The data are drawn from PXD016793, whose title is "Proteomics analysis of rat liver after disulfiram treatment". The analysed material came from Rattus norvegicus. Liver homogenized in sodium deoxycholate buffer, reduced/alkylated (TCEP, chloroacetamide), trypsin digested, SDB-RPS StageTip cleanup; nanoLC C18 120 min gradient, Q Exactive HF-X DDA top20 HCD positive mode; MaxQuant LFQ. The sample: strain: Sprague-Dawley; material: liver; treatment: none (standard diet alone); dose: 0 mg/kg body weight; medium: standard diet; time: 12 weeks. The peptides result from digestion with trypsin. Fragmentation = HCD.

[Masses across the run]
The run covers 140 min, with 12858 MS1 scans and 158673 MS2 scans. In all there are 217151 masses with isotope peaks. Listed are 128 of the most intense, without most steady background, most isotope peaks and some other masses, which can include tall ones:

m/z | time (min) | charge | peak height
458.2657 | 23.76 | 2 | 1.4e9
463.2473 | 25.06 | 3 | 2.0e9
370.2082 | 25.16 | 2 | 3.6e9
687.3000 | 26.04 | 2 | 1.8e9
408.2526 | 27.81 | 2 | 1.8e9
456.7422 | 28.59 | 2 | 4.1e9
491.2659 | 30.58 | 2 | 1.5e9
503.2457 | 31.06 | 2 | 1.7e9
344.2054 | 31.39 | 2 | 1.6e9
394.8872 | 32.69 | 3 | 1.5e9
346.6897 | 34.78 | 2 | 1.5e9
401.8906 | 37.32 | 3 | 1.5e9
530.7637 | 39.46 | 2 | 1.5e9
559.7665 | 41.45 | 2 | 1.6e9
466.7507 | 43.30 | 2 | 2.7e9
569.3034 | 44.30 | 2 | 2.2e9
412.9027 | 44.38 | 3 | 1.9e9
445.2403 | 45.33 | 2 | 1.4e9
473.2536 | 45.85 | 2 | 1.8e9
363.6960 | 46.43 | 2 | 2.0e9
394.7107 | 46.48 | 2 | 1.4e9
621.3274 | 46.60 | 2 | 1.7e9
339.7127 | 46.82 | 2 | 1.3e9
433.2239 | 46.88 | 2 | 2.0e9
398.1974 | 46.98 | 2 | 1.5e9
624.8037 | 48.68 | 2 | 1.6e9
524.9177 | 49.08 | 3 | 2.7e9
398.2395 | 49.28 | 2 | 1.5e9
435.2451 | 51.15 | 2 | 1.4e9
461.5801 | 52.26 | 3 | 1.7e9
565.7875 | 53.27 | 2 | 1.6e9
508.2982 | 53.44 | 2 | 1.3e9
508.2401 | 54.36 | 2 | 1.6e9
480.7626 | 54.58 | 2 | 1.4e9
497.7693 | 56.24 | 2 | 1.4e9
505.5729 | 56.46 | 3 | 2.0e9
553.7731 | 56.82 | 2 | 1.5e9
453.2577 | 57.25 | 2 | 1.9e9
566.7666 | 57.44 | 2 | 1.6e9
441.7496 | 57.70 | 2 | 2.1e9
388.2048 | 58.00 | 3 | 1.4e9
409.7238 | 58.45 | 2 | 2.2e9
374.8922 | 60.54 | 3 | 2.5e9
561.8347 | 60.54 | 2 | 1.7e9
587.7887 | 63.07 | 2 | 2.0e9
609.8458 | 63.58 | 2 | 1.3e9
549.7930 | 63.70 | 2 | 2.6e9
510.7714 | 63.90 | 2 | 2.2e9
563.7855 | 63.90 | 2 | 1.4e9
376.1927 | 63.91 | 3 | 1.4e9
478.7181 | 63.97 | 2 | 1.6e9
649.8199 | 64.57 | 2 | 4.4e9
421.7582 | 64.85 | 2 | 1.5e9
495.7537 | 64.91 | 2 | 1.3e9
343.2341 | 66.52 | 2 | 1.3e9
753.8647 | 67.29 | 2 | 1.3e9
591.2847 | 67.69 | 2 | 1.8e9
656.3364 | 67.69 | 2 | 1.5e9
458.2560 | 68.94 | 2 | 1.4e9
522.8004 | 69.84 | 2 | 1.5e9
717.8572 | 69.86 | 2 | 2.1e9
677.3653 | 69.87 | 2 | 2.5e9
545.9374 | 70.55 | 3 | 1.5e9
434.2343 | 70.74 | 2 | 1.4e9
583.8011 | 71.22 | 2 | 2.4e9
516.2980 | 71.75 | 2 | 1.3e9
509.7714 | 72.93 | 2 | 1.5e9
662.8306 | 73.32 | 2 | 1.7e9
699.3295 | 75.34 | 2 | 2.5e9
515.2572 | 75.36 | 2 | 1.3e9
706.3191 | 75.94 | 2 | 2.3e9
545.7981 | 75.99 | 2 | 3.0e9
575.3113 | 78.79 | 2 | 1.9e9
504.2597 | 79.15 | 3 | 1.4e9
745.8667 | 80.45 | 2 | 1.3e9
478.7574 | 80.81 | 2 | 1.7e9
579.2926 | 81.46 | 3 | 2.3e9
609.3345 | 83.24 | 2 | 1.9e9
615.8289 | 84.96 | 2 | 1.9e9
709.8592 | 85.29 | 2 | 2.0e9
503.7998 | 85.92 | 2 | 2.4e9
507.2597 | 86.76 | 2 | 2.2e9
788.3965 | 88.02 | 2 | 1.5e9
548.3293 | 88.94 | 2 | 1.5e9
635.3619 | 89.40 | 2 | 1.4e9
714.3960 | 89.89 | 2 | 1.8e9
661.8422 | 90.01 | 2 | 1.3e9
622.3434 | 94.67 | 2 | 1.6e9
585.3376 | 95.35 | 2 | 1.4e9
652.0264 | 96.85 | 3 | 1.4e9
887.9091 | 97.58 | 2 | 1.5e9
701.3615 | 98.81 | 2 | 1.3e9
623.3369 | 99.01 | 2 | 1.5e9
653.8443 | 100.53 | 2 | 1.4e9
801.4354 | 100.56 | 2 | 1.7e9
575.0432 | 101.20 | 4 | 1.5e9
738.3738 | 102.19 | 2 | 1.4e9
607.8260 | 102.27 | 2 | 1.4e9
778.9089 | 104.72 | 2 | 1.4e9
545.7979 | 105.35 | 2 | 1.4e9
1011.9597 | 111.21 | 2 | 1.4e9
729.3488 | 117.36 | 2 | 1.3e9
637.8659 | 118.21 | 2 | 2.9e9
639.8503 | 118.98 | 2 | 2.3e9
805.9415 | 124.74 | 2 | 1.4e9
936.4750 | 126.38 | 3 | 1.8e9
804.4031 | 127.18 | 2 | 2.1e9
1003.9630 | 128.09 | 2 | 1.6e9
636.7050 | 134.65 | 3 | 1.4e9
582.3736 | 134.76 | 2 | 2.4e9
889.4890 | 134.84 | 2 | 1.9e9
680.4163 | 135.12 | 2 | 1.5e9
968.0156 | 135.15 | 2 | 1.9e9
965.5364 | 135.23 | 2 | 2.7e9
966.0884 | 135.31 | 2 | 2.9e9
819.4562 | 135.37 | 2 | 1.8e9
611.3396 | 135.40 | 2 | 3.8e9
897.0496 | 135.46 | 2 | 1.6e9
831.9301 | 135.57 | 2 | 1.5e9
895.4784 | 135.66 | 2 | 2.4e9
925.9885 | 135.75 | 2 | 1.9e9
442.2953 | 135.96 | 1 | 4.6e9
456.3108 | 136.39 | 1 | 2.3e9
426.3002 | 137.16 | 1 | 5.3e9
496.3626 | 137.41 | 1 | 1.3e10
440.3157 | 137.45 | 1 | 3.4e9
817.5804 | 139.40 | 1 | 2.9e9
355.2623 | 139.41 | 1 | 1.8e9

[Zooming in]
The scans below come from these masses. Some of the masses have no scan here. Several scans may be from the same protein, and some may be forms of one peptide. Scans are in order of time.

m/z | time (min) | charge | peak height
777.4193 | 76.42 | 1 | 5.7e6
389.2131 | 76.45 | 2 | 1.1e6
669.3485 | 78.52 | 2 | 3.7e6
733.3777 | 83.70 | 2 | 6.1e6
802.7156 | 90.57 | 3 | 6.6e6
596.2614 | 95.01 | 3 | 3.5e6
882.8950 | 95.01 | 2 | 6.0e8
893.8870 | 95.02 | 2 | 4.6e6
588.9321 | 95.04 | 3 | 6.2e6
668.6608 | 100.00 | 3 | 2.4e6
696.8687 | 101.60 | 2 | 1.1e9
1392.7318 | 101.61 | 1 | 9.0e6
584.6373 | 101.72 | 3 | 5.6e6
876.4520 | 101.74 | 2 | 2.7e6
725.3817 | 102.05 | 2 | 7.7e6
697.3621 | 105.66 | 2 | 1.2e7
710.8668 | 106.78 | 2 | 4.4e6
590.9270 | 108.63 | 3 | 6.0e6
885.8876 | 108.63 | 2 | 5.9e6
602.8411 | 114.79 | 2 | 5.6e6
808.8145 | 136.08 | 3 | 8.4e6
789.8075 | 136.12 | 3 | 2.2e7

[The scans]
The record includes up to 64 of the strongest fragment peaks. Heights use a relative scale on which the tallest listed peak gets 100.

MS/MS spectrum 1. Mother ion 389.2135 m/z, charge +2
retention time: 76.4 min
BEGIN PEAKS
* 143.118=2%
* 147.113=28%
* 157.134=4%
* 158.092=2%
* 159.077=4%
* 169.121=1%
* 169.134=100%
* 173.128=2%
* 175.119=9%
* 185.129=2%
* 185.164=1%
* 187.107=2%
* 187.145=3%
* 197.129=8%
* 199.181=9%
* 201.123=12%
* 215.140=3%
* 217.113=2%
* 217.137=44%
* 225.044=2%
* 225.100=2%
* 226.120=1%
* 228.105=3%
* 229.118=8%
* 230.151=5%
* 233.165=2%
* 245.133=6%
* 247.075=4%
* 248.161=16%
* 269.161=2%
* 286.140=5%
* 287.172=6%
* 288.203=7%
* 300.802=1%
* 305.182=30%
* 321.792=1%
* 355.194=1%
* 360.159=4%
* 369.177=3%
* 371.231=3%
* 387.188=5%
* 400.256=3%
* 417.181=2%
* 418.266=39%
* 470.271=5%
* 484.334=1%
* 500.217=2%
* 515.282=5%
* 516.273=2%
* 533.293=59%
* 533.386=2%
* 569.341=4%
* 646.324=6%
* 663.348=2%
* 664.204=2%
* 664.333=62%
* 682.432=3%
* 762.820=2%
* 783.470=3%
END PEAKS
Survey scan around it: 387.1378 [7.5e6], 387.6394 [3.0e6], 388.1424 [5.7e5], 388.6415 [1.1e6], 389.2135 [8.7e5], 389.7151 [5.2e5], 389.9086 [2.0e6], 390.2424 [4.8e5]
Fragment ions:
ion	m/z
y1	147.113
int. GT	159.077
y4-17^2	201.123
a2	217.137
int. DL	229.118
y2-18	230.151
b2	245.133
int. MD	247.075
y2	248.161
int. DLG	286.140
y3-18	287.172
y3	305.182
b3	360.159
int. DLGT	387.188
y4-18	400.256
int. MDLG	417.181
y4	418.266
y5-18	515.282
y5	533.293
y6-18	646.324
y6	664.333
Ranking:
1) LMDLGTK (confidence 0.99)
Source protein: Carbamoyl-phosphate synthase [ammonia], mitochondrial (Cps1, P07756)

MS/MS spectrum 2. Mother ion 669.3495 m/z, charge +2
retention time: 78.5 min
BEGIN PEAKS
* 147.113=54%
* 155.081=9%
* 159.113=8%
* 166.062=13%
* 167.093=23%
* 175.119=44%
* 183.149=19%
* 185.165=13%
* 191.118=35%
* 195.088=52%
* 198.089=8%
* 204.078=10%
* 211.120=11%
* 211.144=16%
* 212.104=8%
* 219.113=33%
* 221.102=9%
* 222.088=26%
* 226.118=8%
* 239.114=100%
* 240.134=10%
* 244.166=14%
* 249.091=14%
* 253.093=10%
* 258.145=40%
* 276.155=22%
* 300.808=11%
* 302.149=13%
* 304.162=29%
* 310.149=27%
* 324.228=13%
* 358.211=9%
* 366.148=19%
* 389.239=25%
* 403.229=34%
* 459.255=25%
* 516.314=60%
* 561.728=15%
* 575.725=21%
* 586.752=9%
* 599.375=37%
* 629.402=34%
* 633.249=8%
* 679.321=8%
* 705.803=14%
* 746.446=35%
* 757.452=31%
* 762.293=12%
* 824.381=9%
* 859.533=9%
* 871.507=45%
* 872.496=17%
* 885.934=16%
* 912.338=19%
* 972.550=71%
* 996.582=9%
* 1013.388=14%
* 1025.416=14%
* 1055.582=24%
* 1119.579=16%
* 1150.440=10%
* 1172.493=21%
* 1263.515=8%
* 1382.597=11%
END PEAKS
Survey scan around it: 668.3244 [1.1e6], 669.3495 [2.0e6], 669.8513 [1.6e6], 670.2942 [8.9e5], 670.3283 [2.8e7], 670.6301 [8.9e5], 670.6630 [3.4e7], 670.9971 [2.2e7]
Fragment ions:
ion	m/z
y1	175.119
a2	191.118
b2	219.113
b3-64	302.149
y2	304.162
b3	366.148
y3	403.229
y4	516.314
y5	629.402
y6	757.452
y7	871.507
y8	972.550
y9-64	1055.582
y9	1119.579
Ranking:
1) FAM(ox)TNQILVER (confidence 0.99)
Source protein: Carbamoyl-phosphate synthase [ammonia], mitochondrial (Cps1, P07756)

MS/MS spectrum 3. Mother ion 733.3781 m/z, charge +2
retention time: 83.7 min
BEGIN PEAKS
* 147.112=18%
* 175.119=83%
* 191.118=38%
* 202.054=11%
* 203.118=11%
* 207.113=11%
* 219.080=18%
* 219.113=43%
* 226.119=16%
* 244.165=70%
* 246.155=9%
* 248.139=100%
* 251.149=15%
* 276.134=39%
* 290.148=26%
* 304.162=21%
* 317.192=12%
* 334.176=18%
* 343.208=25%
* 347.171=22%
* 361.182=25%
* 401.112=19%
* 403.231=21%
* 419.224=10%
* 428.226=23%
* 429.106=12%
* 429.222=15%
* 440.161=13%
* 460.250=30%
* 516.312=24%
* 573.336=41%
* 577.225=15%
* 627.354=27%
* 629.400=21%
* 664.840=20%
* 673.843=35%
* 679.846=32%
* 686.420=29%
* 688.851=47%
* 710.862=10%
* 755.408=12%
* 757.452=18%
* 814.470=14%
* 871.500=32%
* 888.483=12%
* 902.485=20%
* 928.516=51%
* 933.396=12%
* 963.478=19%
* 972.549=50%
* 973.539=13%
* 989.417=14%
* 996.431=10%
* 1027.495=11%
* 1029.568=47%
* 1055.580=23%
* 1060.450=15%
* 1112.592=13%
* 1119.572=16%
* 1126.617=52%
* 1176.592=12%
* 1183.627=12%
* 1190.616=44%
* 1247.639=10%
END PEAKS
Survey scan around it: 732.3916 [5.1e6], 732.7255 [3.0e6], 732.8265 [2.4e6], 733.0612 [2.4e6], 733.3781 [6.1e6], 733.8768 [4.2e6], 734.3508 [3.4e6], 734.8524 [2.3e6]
Fragment ions:
ion	m/z
y1	175.119
a2	191.118
b2	219.113
b3	290.148
y2	361.182
y3	460.250
y4	573.336
y5	686.420
y11-18^2	688.851
y6	814.470
y7	928.516
y8	1029.568
y9	1176.592
y10	1247.639
Ranking:
1) AFAM(ox)TNQILVE(cam)R (confidence 0.30)
2) (cam)-AFAM(ox)TNQILVER (confidence 0.25)
3) something unlisted (confidence 0.45)
Source protein: Carbamoyl-phosphate synthase [ammonia], mitochondrial (Cps1, P07756), if the peptide is right

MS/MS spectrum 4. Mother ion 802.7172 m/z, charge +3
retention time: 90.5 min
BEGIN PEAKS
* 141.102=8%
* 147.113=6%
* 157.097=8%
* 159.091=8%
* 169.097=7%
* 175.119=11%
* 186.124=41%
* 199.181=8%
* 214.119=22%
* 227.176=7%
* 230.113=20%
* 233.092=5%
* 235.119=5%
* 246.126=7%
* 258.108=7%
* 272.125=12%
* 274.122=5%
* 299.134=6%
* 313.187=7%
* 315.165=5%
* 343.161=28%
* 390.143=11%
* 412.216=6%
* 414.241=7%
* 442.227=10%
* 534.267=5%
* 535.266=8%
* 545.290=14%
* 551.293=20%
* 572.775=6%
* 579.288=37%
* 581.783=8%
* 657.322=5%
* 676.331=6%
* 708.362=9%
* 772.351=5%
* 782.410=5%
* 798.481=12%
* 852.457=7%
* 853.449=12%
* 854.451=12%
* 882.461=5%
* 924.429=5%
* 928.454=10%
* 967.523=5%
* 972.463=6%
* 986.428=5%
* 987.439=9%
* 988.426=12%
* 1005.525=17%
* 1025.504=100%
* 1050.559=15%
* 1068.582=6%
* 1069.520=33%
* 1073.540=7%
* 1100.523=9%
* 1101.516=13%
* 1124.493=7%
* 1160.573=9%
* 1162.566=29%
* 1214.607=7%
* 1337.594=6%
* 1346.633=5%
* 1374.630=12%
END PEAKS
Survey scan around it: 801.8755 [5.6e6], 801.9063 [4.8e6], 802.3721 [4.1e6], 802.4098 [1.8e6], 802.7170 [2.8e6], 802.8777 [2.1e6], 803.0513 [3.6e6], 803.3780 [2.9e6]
Fragment ions:
ion	m/z
y1	147.113
a2	186.124
b2	214.119
b3	313.187
b9-18^2	442.227
y9^2	535.266
y5	657.322
y6	772.351
y8	972.463
y9-64	1005.525
y9	1069.520
b12	1337.594
Ranking:
1) NVVSGK(cam)TSAC(cam)FEPSLDYM(ox)VTK (confidence 0.30)
2) NVVSGKTSAC(cam)FE(cam)PSLDYM(ox)VTK (confidence 0.05)
3) something unlisted (confidence 0.65)
Source protein: Carbamoyl-phosphate synthase [ammonia], mitochondrial (Cps1, P07756), if the peptide is right

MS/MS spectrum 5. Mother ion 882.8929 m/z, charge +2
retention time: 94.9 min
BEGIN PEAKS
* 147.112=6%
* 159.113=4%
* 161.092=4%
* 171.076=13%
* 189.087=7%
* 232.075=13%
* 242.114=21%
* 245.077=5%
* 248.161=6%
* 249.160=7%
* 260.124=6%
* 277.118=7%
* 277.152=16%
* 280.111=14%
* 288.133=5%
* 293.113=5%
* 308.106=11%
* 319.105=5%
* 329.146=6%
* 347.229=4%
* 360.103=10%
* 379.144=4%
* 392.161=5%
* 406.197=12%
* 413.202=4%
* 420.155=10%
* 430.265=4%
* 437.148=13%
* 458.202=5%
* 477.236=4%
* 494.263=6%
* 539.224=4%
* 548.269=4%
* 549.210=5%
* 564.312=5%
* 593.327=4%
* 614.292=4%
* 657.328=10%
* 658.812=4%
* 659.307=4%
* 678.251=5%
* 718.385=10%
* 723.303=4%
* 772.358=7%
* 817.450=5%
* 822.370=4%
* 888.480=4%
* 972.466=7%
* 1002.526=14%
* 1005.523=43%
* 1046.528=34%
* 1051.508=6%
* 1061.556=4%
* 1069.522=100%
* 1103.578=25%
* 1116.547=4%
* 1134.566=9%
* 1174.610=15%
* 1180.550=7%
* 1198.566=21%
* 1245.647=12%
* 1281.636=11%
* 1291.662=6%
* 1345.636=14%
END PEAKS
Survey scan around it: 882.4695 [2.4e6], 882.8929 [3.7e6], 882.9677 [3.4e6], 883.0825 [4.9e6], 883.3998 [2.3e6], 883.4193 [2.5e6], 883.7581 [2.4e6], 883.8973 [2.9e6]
Fragment ions:
ion	m/z
y1	147.112
a2	161.092
b2-18	171.076
b2	189.087
int. AC(cam)	232.075
b3-18	242.114
y2	248.161
b3	260.124
int. FE	277.118
int. C(cam)F-28	280.111
int. C(cam)F	308.106
int. SAC(cam)	319.105
y3	347.229
int. AC(cam)F	379.144
a4	392.161
int. PSLD	413.202
b4	420.155
y4-64	430.265
int. C(cam)FE	437.148
y4-17	477.236
y4	494.263
b5-18	549.210
y5-64	593.327
y5	657.328
b6-18	678.251
int. PSLDYM(ox)	723.303
y6	772.358
y8	972.466
y9-64	1005.523
y9-18	1051.508
y9	1069.522
y10-64	1134.566
y10-18	1180.550
y10	1198.566
y11-64	1281.636
y11	1345.636
Ranking:
1) TSAC(cam)FEPSLDYM(ox)VTK (confidence 0.99)
Source protein: Carbamoyl-phosphate synthase [ammonia], mitochondrial (Cps1, P07756)
Probably co-isolated: IYELAAGGTAVGTGLNTR/2 at m/z 882.47, with b2 277.152, b3 406.197, y7 718.385, y8 817.450, b12 1103.578, y13 1174.610, y14 1245.647

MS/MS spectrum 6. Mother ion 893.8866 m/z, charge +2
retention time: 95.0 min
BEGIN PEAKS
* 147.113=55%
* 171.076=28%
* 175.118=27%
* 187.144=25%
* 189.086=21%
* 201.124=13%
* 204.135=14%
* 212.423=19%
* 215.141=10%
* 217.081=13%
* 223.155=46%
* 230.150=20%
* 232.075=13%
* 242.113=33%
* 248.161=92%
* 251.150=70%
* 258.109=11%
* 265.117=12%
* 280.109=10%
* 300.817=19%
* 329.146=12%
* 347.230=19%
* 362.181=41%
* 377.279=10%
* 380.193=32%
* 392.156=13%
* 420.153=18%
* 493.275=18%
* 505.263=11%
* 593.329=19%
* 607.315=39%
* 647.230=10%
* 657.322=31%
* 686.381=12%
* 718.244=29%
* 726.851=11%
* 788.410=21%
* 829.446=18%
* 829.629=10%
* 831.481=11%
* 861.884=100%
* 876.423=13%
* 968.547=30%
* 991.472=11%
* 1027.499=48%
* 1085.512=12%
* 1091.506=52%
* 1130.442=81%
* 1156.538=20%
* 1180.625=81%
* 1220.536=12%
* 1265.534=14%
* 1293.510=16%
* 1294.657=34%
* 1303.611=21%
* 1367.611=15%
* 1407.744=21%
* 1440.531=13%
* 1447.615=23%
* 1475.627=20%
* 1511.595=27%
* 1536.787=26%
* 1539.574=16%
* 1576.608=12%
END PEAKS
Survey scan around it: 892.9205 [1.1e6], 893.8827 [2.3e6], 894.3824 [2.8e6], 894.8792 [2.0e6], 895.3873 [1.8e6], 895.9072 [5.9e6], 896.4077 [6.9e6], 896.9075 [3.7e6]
Relative to scan 5, this peptide measures about 21.99 Da heavier. Recurring here: scan 5's b2, b4, y1, y2, y3 and y5. Moved by the same mass: that scan's y9 to 1091.506, y10 to 1220.536, y11 to 1367.611.
Fragment ions:
ion	m/z
y1	147.113
b2-18	171.076
b2	189.086
y2-18	230.150
b3-18	242.113
y2	248.161
y3	347.230
a4	392.156
b4	420.153
y5-64	593.329
y5	657.322
precursor-64^2	861.884
y9-64	1027.499
y9	1091.506
b10	1130.442
y10	1220.536
b11	1293.510
y11-64	1303.611
y11	1367.611
b12	1440.531
Ranking:
1) TSAC(cam)FEPSLDYM(ox)VTK with a sodium ion in place of a proton (+21.982 Da) (unlocalised) (confidence 0.90)
Source protein: Carbamoyl-phosphate synthase [ammonia], mitochondrial (Cps1, P07756)

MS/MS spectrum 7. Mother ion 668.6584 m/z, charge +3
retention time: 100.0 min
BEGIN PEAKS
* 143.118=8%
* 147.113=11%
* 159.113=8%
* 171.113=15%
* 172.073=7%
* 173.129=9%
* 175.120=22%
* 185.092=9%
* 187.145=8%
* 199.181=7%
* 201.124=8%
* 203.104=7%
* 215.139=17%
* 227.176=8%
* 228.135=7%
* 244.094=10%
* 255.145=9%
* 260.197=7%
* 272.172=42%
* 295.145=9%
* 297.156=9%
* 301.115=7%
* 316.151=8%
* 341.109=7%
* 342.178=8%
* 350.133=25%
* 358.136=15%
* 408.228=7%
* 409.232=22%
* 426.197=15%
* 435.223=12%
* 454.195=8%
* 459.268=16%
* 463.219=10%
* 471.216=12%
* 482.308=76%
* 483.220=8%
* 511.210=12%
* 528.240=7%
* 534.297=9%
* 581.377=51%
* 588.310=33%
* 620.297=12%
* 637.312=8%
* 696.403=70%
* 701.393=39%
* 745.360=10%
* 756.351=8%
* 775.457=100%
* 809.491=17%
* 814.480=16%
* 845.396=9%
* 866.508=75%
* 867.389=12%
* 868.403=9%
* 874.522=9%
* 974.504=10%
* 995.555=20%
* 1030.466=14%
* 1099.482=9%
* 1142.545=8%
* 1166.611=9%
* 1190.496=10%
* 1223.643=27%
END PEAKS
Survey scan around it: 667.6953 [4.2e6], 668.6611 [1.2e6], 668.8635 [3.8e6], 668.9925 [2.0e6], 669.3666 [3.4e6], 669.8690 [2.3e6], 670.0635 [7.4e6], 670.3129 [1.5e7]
Fragment ions:
ion	m/z
y1	175.120
y4	459.268
y5	588.310
y6	701.393
y7	814.480
y8	974.504
b9	1030.466
b10	1190.496
Ranking:
1) ALHPTSMEYC(cam)IIEVNAR (confidence 0.90)
Source protein: Carbamoyl-phosphate synthase [ammonia], mitochondrial (Cps1, P07756)

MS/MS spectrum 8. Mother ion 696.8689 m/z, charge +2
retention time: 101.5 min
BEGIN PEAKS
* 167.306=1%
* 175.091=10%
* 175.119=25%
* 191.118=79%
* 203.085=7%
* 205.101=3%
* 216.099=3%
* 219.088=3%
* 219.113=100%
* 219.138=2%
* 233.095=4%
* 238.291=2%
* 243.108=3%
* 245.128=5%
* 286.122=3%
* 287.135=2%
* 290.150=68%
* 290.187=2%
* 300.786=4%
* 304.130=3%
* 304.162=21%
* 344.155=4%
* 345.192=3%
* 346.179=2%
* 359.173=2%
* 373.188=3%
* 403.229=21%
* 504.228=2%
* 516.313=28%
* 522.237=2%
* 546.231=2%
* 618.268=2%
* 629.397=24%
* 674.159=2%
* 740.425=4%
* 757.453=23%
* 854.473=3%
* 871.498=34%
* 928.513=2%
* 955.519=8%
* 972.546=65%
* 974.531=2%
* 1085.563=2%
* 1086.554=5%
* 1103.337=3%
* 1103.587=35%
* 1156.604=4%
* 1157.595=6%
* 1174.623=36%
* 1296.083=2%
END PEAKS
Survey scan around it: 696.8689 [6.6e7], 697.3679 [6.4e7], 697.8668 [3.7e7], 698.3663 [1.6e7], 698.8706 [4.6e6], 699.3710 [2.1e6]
Compared with scan 2, the neutral mass is about 55.04 Da heavier. The peaks in common include that scan's y1, y2, y3, y4, y5, y6, y7 and y8. Shifted by that mass: scan 2's y9 to 1174.623 (y10 here).
Fragment ions:
ion	m/z
int. AM-28	175.091
y1	175.119
a2	191.118
int. AM	203.085
int. MT-28	205.101
int. TN	216.099
b2	219.113
int. MT	233.095
int. NQ	243.108
int. AMT-18	286.122
y2-17	287.135
b3	290.150
int. AMT	304.130
y2	304.162
int. TNQ	344.155
y3	403.229
b5-18	504.228
y4	516.313
b5	522.237
b6-18	618.268
y5	629.397
y6-17	740.425
y6	757.453
y7-17	854.473
y7	871.498
y8-17	955.519
y8	972.546
y9-17	1086.554
y9	1103.587
y10-18	1156.604
y10-17	1157.595
y10	1174.623
Ranking:
1) AFAMTNQILVER (confidence 0.99)
Source protein: Carbamoyl-phosphate synthase [ammonia], mitochondrial (Cps1, P07756)

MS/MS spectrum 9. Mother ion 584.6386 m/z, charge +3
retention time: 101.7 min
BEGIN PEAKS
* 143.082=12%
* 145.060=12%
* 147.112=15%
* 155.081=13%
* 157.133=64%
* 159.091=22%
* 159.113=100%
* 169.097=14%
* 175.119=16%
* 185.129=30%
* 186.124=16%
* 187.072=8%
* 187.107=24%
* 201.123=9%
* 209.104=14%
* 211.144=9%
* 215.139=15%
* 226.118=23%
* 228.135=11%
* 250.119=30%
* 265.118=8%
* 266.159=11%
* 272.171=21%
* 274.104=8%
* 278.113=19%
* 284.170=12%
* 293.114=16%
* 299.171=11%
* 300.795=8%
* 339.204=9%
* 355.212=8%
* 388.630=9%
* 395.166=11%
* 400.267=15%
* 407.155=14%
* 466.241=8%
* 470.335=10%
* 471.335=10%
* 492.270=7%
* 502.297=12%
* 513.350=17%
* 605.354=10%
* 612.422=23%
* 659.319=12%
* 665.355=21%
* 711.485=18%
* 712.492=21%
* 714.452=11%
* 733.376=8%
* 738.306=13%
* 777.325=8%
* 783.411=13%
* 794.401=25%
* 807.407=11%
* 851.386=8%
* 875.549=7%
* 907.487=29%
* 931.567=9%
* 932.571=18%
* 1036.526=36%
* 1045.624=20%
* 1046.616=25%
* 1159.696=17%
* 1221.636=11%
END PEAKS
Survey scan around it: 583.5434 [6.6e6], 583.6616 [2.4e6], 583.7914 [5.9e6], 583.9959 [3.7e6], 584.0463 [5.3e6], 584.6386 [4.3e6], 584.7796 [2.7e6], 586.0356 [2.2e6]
Fragment ions:
ion	m/z
imm(W)	159.091
a2	159.113
b2-18	169.097
y1	175.119
b2	187.107
y4	502.297
y5	665.355
y12^2	783.411
y6	794.401
y7	907.487
y8	1036.526
y9	1221.636
Ranking:
1) SVTGWK(cam)EIEYEVVR (confidence 0.85)
2) something unlisted (confidence 0.15)
Source protein: Carbamoyl-phosphate synthase [ammonia], mitochondrial (Cps1, P07756)

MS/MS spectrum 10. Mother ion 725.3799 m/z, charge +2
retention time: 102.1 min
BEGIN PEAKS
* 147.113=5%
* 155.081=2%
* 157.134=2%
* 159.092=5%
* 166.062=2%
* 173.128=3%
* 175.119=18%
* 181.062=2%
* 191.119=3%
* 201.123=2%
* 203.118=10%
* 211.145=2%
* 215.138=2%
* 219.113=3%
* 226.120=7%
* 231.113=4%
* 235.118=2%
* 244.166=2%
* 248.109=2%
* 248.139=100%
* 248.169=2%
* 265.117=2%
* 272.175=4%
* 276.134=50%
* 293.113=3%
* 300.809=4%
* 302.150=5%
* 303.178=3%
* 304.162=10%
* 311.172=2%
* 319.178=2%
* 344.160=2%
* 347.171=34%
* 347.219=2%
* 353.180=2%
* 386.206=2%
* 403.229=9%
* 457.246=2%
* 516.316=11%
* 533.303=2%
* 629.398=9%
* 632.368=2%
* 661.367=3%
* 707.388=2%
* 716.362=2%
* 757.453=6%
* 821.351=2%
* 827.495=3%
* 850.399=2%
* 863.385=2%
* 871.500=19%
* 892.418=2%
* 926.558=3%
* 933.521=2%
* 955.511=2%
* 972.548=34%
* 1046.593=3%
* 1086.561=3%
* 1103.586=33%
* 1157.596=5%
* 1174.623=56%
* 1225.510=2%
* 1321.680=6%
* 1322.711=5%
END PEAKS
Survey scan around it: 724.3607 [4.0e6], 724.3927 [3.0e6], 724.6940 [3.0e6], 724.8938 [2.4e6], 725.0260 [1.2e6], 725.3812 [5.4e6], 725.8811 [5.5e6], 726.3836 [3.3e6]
Against scan 8, the neutral mass is about 57.02 Da heavier. Shared peaks include that scan's y3, y4, y5, y6, y7, y8, y9 and y10. Moved by the same mass: scan 8's b2 to 276.134, b3 to 347.171.
Fragment ions:
ion	m/z
y1	175.119
int. FA-28	191.119
int. FA	219.113
a2	248.139
b2	276.134
y2	304.162
a3	319.178
b3	347.171
y3-17	386.206
y3	403.229
y4	516.316
y5	629.398
y6	757.453
y7	871.500
y8-17	955.511
y8	972.548
y9-17	1086.561
y9	1103.586
y10-17	1157.596
y10	1174.623
y11	1321.680
Ranking:
1) (cam)-AFAMTNQILVER (confidence 0.80)
2) something unlisted (confidence 0.20)
Source protein: Carbamoyl-phosphate synthase [ammonia], mitochondrial (Cps1, P07756), if the peptide is right

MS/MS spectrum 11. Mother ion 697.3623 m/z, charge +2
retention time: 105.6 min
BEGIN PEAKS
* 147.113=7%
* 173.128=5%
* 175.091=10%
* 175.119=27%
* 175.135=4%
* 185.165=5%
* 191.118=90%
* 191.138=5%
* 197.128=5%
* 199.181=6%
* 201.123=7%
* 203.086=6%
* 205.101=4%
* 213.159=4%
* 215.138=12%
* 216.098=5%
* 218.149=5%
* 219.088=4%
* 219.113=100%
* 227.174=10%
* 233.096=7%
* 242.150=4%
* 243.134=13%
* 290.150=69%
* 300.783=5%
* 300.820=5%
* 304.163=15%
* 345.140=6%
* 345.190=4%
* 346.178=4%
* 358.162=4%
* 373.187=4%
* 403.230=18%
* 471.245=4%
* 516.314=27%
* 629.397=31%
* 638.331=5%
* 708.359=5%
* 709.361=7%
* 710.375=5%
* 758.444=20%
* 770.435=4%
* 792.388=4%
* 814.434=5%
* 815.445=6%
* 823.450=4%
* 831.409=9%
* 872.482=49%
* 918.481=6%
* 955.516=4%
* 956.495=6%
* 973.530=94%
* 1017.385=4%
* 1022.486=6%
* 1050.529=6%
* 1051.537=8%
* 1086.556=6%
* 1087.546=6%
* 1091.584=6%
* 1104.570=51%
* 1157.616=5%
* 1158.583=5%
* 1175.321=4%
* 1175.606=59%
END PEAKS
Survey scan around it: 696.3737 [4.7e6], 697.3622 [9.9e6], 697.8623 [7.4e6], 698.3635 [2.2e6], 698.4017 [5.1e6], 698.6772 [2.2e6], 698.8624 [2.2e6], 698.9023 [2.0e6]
Relative to scan 8, the neutral mass is about 0.99 Da heavier. Shared peaks include scan 8's b2, b3, y1, y2, y3, y4 and y5. Moved by the same mass: that scan's y6 to 758.444, y7 to 872.482, y8 to 973.530, y9 to 1104.570, y10 to 1175.606.
Fragment ions:
ion	m/z
int. AM-28	175.091
y1	175.119
int. LV-28	185.165
a2	191.118
int. IL-28	199.181
int. AM	203.086
int. MT-28	205.101
int. LV	213.159
int. Q(deam)I-28	215.138
int. TN	216.098
b2	219.113
int. IL	227.174
int. MT	233.096
int. Q(deam)I	243.134
b3	290.150
y2	304.163
int. TNQ(deam)	345.140
y3	403.230
y4	516.314
y5	629.397
y6	758.444
y7	872.482
y8-18	955.516
y8-17	956.495
y8	973.530
y9-18	1086.556
y9-17	1087.546
y9	1104.570
y10-17	1158.583
y10	1175.606
Ranking:
1) AFAMTNQ(deam)ILVER (confidence 0.98)
Source protein: Carbamoyl-phosphate synthase [ammonia], mitochondrial (Cps1, P07756)

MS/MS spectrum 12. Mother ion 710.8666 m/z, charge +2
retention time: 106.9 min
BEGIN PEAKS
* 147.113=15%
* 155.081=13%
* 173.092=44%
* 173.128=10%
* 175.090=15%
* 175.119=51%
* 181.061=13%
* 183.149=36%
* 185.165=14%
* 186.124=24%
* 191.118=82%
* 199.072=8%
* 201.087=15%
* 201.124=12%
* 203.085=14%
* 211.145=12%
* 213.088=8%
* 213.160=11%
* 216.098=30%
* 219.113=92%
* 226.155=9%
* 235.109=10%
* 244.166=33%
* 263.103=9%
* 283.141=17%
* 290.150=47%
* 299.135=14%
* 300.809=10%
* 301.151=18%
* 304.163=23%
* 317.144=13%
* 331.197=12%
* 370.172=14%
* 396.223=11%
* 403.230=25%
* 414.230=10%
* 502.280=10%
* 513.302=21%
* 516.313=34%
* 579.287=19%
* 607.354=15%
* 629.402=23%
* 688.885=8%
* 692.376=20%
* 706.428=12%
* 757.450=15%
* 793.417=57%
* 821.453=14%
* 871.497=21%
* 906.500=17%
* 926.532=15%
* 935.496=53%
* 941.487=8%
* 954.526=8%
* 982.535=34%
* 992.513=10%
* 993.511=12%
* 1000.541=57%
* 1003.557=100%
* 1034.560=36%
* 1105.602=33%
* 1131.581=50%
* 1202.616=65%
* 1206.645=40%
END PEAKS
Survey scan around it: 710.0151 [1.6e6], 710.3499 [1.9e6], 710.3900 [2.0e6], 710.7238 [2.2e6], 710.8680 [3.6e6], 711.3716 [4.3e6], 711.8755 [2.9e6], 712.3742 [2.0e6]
Relative to scan 8, the neutral mass is about 28.00 Da heavier. Recurring here: scan 8's b3, y1, y2, y3, y4, y5, y6 and y7. Moved by the same mass: that scan's y8 to 1000.541, y9 to 1131.581, y10 to 1202.616.
Fragment ions:
ion	m/z
y1	175.119
a2	191.118
b2	219.113
b3	290.150
y2	304.163
y3	403.230
y4	516.313
y5	629.402
y6	757.450
y7	871.497
y8-18	982.535
y8	1000.541
y9	1131.581
y10	1202.616
Ranking:
1) AFAMT(fo)NQILVER (confidence 0.90)
Source protein: Carbamoyl-phosphate synthase [ammonia], mitochondrial (Cps1, P07756)

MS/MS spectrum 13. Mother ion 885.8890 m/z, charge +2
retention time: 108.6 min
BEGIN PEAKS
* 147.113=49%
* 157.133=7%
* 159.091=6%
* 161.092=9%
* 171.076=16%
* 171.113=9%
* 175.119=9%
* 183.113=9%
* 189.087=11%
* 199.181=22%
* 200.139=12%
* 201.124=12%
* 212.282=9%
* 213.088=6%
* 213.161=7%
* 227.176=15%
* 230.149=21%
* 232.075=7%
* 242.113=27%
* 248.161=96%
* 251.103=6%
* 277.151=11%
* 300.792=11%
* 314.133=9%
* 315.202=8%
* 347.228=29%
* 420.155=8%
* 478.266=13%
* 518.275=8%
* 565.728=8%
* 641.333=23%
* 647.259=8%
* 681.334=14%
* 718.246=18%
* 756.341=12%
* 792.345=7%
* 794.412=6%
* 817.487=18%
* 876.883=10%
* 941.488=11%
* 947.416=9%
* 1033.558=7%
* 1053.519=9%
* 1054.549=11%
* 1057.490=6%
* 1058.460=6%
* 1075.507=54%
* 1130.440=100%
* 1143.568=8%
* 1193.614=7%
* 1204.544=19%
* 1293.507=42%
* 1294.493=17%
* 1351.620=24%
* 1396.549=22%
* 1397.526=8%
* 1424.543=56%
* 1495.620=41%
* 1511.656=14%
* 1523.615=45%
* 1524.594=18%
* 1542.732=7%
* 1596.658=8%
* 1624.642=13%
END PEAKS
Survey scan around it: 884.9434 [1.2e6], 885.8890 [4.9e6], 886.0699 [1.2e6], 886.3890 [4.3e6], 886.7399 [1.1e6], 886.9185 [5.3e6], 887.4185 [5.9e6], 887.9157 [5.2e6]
Compared with scan 6, this peptide measures about 16.00 Da lighter. Recurring here: that scan's b2, b4, b10, b11, y1, y2 and y3. Shifted by that mass: scan 6's b12 to 1424.543, y5 to 641.333, y10 to 1204.544, y11 to 1351.620.
Fragment ions:
ion	m/z
y1	147.113
a2	161.092
b2-18	171.076
int. SL-18	183.113
b2	189.087
int. SL	201.124
y2-18	230.149
int. AC(cam)	232.075
b3-18	242.113
y2	248.161
y3	347.228
b4	420.155
y4	478.266
y5	641.333
b6	718.246
precursor-18^2	876.883
y9	1053.519
b10	1130.440
y10	1204.544
b11	1293.507
y11	1351.620
a12	1396.549
b12	1424.543
a13	1495.620
y12	1511.656
b13	1523.615
Ranking:
1) TSAC(cam)FEPSLDYMVTK with a sodium ion in place of a proton (+21.982 Da); the site is not settled (confidence 0.90)
Source protein: Carbamoyl-phosphate synthase [ammonia], mitochondrial (Cps1, P07756)

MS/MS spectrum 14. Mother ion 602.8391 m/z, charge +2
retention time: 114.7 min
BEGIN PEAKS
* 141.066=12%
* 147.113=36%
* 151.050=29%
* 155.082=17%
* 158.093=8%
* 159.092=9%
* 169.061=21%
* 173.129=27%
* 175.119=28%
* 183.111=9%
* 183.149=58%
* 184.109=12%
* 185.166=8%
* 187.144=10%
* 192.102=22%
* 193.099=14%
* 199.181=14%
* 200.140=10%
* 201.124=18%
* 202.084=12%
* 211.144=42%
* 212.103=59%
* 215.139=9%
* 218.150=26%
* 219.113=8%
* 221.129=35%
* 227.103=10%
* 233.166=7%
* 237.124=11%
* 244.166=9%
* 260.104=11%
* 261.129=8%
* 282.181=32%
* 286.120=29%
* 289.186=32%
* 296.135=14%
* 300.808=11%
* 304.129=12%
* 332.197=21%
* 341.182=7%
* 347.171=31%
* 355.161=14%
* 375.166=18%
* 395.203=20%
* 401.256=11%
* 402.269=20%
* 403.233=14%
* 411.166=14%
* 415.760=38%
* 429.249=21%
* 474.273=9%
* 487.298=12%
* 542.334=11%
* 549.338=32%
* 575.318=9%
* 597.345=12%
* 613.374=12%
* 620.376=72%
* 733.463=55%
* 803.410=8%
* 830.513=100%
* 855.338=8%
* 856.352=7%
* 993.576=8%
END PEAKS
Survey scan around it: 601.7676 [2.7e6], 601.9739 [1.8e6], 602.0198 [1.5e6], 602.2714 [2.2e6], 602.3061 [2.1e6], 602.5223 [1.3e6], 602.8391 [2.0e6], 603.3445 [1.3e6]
Fragment ions:
ion	m/z
int. T(-h2o)G	141.066
y1	147.113
b2	155.082
int. PL-28	183.149
a3	184.109
y2-18	200.140
y2-17	201.124
int. PL	211.144
b3	212.103
y2	218.150
int. AF	219.113
int. PLA	282.181
int. T(-h2o)GY-18	286.120
y3	289.186
int. T(-h2o)GY	304.129
int. LAF	332.197
a4	347.171
b4	375.166
y4	402.269
int. AFIA	403.233
y8^2	415.760
int. PLAF	429.249
int. PLAFI	542.334
y5	549.338
int. PLAFIA	613.374
y6	620.376
y7	733.463
b8	803.410
y8	830.513
y9	993.576
Ranking:
1) AT(-h2o)GYPLAFIAAK (confidence 0.85)
2) something unlisted (confidence 0.15)
Source protein: Carbamoyl-phosphate synthase [ammonia], mitochondrial (Cps1, P07756)

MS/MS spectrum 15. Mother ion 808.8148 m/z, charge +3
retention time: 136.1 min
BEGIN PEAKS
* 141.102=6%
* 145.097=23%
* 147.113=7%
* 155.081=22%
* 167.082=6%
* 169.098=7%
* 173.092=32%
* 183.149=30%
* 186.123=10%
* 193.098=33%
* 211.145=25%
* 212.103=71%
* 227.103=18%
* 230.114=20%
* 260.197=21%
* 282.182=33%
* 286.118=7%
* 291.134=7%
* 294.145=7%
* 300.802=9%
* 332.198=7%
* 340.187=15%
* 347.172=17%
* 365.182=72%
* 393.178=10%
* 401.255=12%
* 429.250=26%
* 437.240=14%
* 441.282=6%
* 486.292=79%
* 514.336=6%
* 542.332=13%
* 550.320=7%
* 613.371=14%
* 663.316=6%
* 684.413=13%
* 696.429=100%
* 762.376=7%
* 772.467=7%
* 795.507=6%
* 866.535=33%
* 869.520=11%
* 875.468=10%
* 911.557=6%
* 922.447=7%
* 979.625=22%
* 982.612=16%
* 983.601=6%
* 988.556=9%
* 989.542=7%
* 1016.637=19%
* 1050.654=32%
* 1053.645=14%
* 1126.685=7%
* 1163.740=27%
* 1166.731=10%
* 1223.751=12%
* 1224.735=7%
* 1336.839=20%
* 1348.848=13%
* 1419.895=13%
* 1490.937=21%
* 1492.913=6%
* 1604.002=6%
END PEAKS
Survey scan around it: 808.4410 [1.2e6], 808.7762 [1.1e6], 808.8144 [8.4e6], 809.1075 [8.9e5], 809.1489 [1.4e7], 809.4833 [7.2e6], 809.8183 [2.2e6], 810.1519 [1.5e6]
Fragment ions:
ion	m/z
a2	145.097
y1	147.113
b2-18	155.081
b2	173.092
int. PL-28	183.149
int. PL	211.145
b3-18	212.103
int. PE	227.103
b3	230.114
y2	260.197
int. PLA	282.182
int. LAF	332.198
int. LPE	340.187
a4	365.182
b4	393.178
int. PLAF	429.250
int. PLPE	437.240
int. IAAK(cam)	441.282
y4	486.292
int. PLAFI	542.332
int. PLPEI	550.320
int. PLAFIA	613.371
y6	696.429
y8	866.535
y17^2	911.557
y9	979.625
y19^2	1016.637
y10	1050.654
y21^2	1126.685
y11	1163.740
y12	1348.848
y13	1419.895
y14	1490.937
y15	1604.002
Ranking:
1) ATGYPLAFIAAK(cam)IALGIPLPEIK (confidence 0.90)
Source protein: Carbamoyl-phosphate synthase [ammonia], mitochondrial (Cps1, P07756)

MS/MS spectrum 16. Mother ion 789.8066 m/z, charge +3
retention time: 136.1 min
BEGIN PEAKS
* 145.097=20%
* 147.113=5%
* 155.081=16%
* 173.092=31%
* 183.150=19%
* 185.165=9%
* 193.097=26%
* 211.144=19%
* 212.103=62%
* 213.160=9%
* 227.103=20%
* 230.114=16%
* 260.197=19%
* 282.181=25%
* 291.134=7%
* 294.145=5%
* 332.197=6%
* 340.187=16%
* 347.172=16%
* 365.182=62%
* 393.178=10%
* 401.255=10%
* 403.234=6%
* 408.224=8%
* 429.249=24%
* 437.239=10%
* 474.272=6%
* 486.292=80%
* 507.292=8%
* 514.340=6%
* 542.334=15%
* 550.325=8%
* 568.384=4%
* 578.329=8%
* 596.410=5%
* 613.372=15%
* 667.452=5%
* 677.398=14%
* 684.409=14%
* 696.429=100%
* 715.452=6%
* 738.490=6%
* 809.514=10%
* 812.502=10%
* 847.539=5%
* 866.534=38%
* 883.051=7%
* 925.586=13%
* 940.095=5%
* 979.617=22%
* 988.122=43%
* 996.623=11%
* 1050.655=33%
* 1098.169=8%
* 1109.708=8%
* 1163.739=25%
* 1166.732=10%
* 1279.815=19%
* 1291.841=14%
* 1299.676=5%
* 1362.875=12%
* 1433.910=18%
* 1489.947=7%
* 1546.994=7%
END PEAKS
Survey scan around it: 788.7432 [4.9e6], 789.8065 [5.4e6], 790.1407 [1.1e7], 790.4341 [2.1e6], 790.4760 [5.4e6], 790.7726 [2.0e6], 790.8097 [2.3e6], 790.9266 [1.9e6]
Compared with scan 15, the neutral mass is about 57.02 Da lighter. Recurring here: scan 15's y1, y2, y4, y6, y8, y9, y10 and y11. Shifted by that mass, divided by the ion's charge: scan 15's y12 to 1291.841, y13 to 1362.875, y14 to 1433.910, y15 to 1546.994, y17^2 to 883.051.
Fragment ions:
ion	m/z
a2	145.097
y1	147.113
b2-18	155.081
b2	173.092
int. PL-28	183.150
int. PL	211.144
b3-18	212.103
int. PE	227.103
b3	230.114
y2	260.197
int. PLA	282.181
int. LAF	332.197
int. LPE	340.187
a4	365.182
b4	393.178
int. AFIA	403.234
int. PLAF	429.249
int. PLPE	437.239
y4	486.292
int. PLAFI	542.334
int. PLPEI	550.325
int. PLAFIA	613.372
y6	696.429
y7	809.514
y16^2	847.539
y8	866.534
y17^2	883.051
y9	979.617
y19^2	988.122
y10	1050.655
y21^2	1098.169
y11	1163.739
y12	1291.841
y13	1362.875
y14	1433.910
y15	1546.994
Ranking:
1) ATGYPLAFIAAKIALGIPLPEIK (confidence 0.99)
Source protein: Carbamoyl-phosphate synthase [ammonia], mitochondrial (Cps1, P07756)

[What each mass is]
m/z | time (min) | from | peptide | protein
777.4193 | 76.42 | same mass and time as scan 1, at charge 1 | LMDLGTK | Cps1
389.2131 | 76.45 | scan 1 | LMDLGTK | Cps1
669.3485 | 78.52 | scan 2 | FAM(ox)TNQILVER | Cps1
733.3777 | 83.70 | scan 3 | AFAM(ox)TNQILVE(cam)R (only a guess) | Cps1, if the peptide is right
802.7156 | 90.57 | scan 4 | NVVSGK(cam)TSAC(cam)FEPSLDYM(ox)VTK (only a guess) | Cps1, if the peptide is right
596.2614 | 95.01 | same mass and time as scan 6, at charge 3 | TSAC(cam)FEPSLDYM(ox)VTK with a sodium ion in place of a proton (+21.982 Da); the site is not settled | Cps1
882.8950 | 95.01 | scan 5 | TSAC(cam)FEPSLDYM(ox)VTK | Cps1
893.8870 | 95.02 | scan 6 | TSAC(cam)FEPSLDYM(ox)VTK and a sodium ion in place of a proton (+21.982 Da), position not fixed by the fragments | Cps1
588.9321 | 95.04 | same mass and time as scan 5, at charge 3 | TSAC(cam)FEPSLDYM(ox)VTK | Cps1
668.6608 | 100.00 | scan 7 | ALHPTSMEYC(cam)IIEVNAR | Cps1
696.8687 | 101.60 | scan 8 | AFAMTNQILVER | Cps1
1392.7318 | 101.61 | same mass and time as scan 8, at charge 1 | AFAMTNQILVER | Cps1
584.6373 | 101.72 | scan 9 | SVTGWK(cam)EIEYEVVR | Cps1
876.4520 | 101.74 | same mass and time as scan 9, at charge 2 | SVTGWK(cam)EIEYEVVR | Cps1
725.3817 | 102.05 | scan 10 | (cam)-AFAMTNQILVER (uncertain) | Cps1, if the peptide is right
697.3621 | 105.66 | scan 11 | AFAMTNQ(deam)ILVER | Cps1
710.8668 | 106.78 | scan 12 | AFAMT(fo)NQILVER | Cps1
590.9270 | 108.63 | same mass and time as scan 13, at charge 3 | TSAC(cam)FEPSLDYMVTK and a sodium ion in place of a proton (+21.982 Da), position not fixed by the fragments | Cps1
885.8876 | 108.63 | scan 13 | TSAC(cam)FEPSLDYMVTK with a sodium ion in place of a proton (+21.982 Da) (unlocalised) | Cps1
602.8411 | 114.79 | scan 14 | AT(-h2o)GYPLAFIAAK | Cps1
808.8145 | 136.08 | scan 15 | ATGYPLAFIAAK(cam)IALGIPLPEIK | Cps1
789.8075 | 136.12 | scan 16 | ATGYPLAFIAAKIALGIPLPEIK | Cps1

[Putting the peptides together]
- Scans 1, 2, 5, 6, 7, 8, 9, 11, 12, 13, 14, 15 and 16: 8 peptides of Carbamoyl-phosphate synthase [ammonia], mitochondrial (Cps1, P07756). These scans cover residues 606-638, 702-718, 729-751 and 758-772 of its 1500 residues. Scans 3, 4 and 10 may belong here too.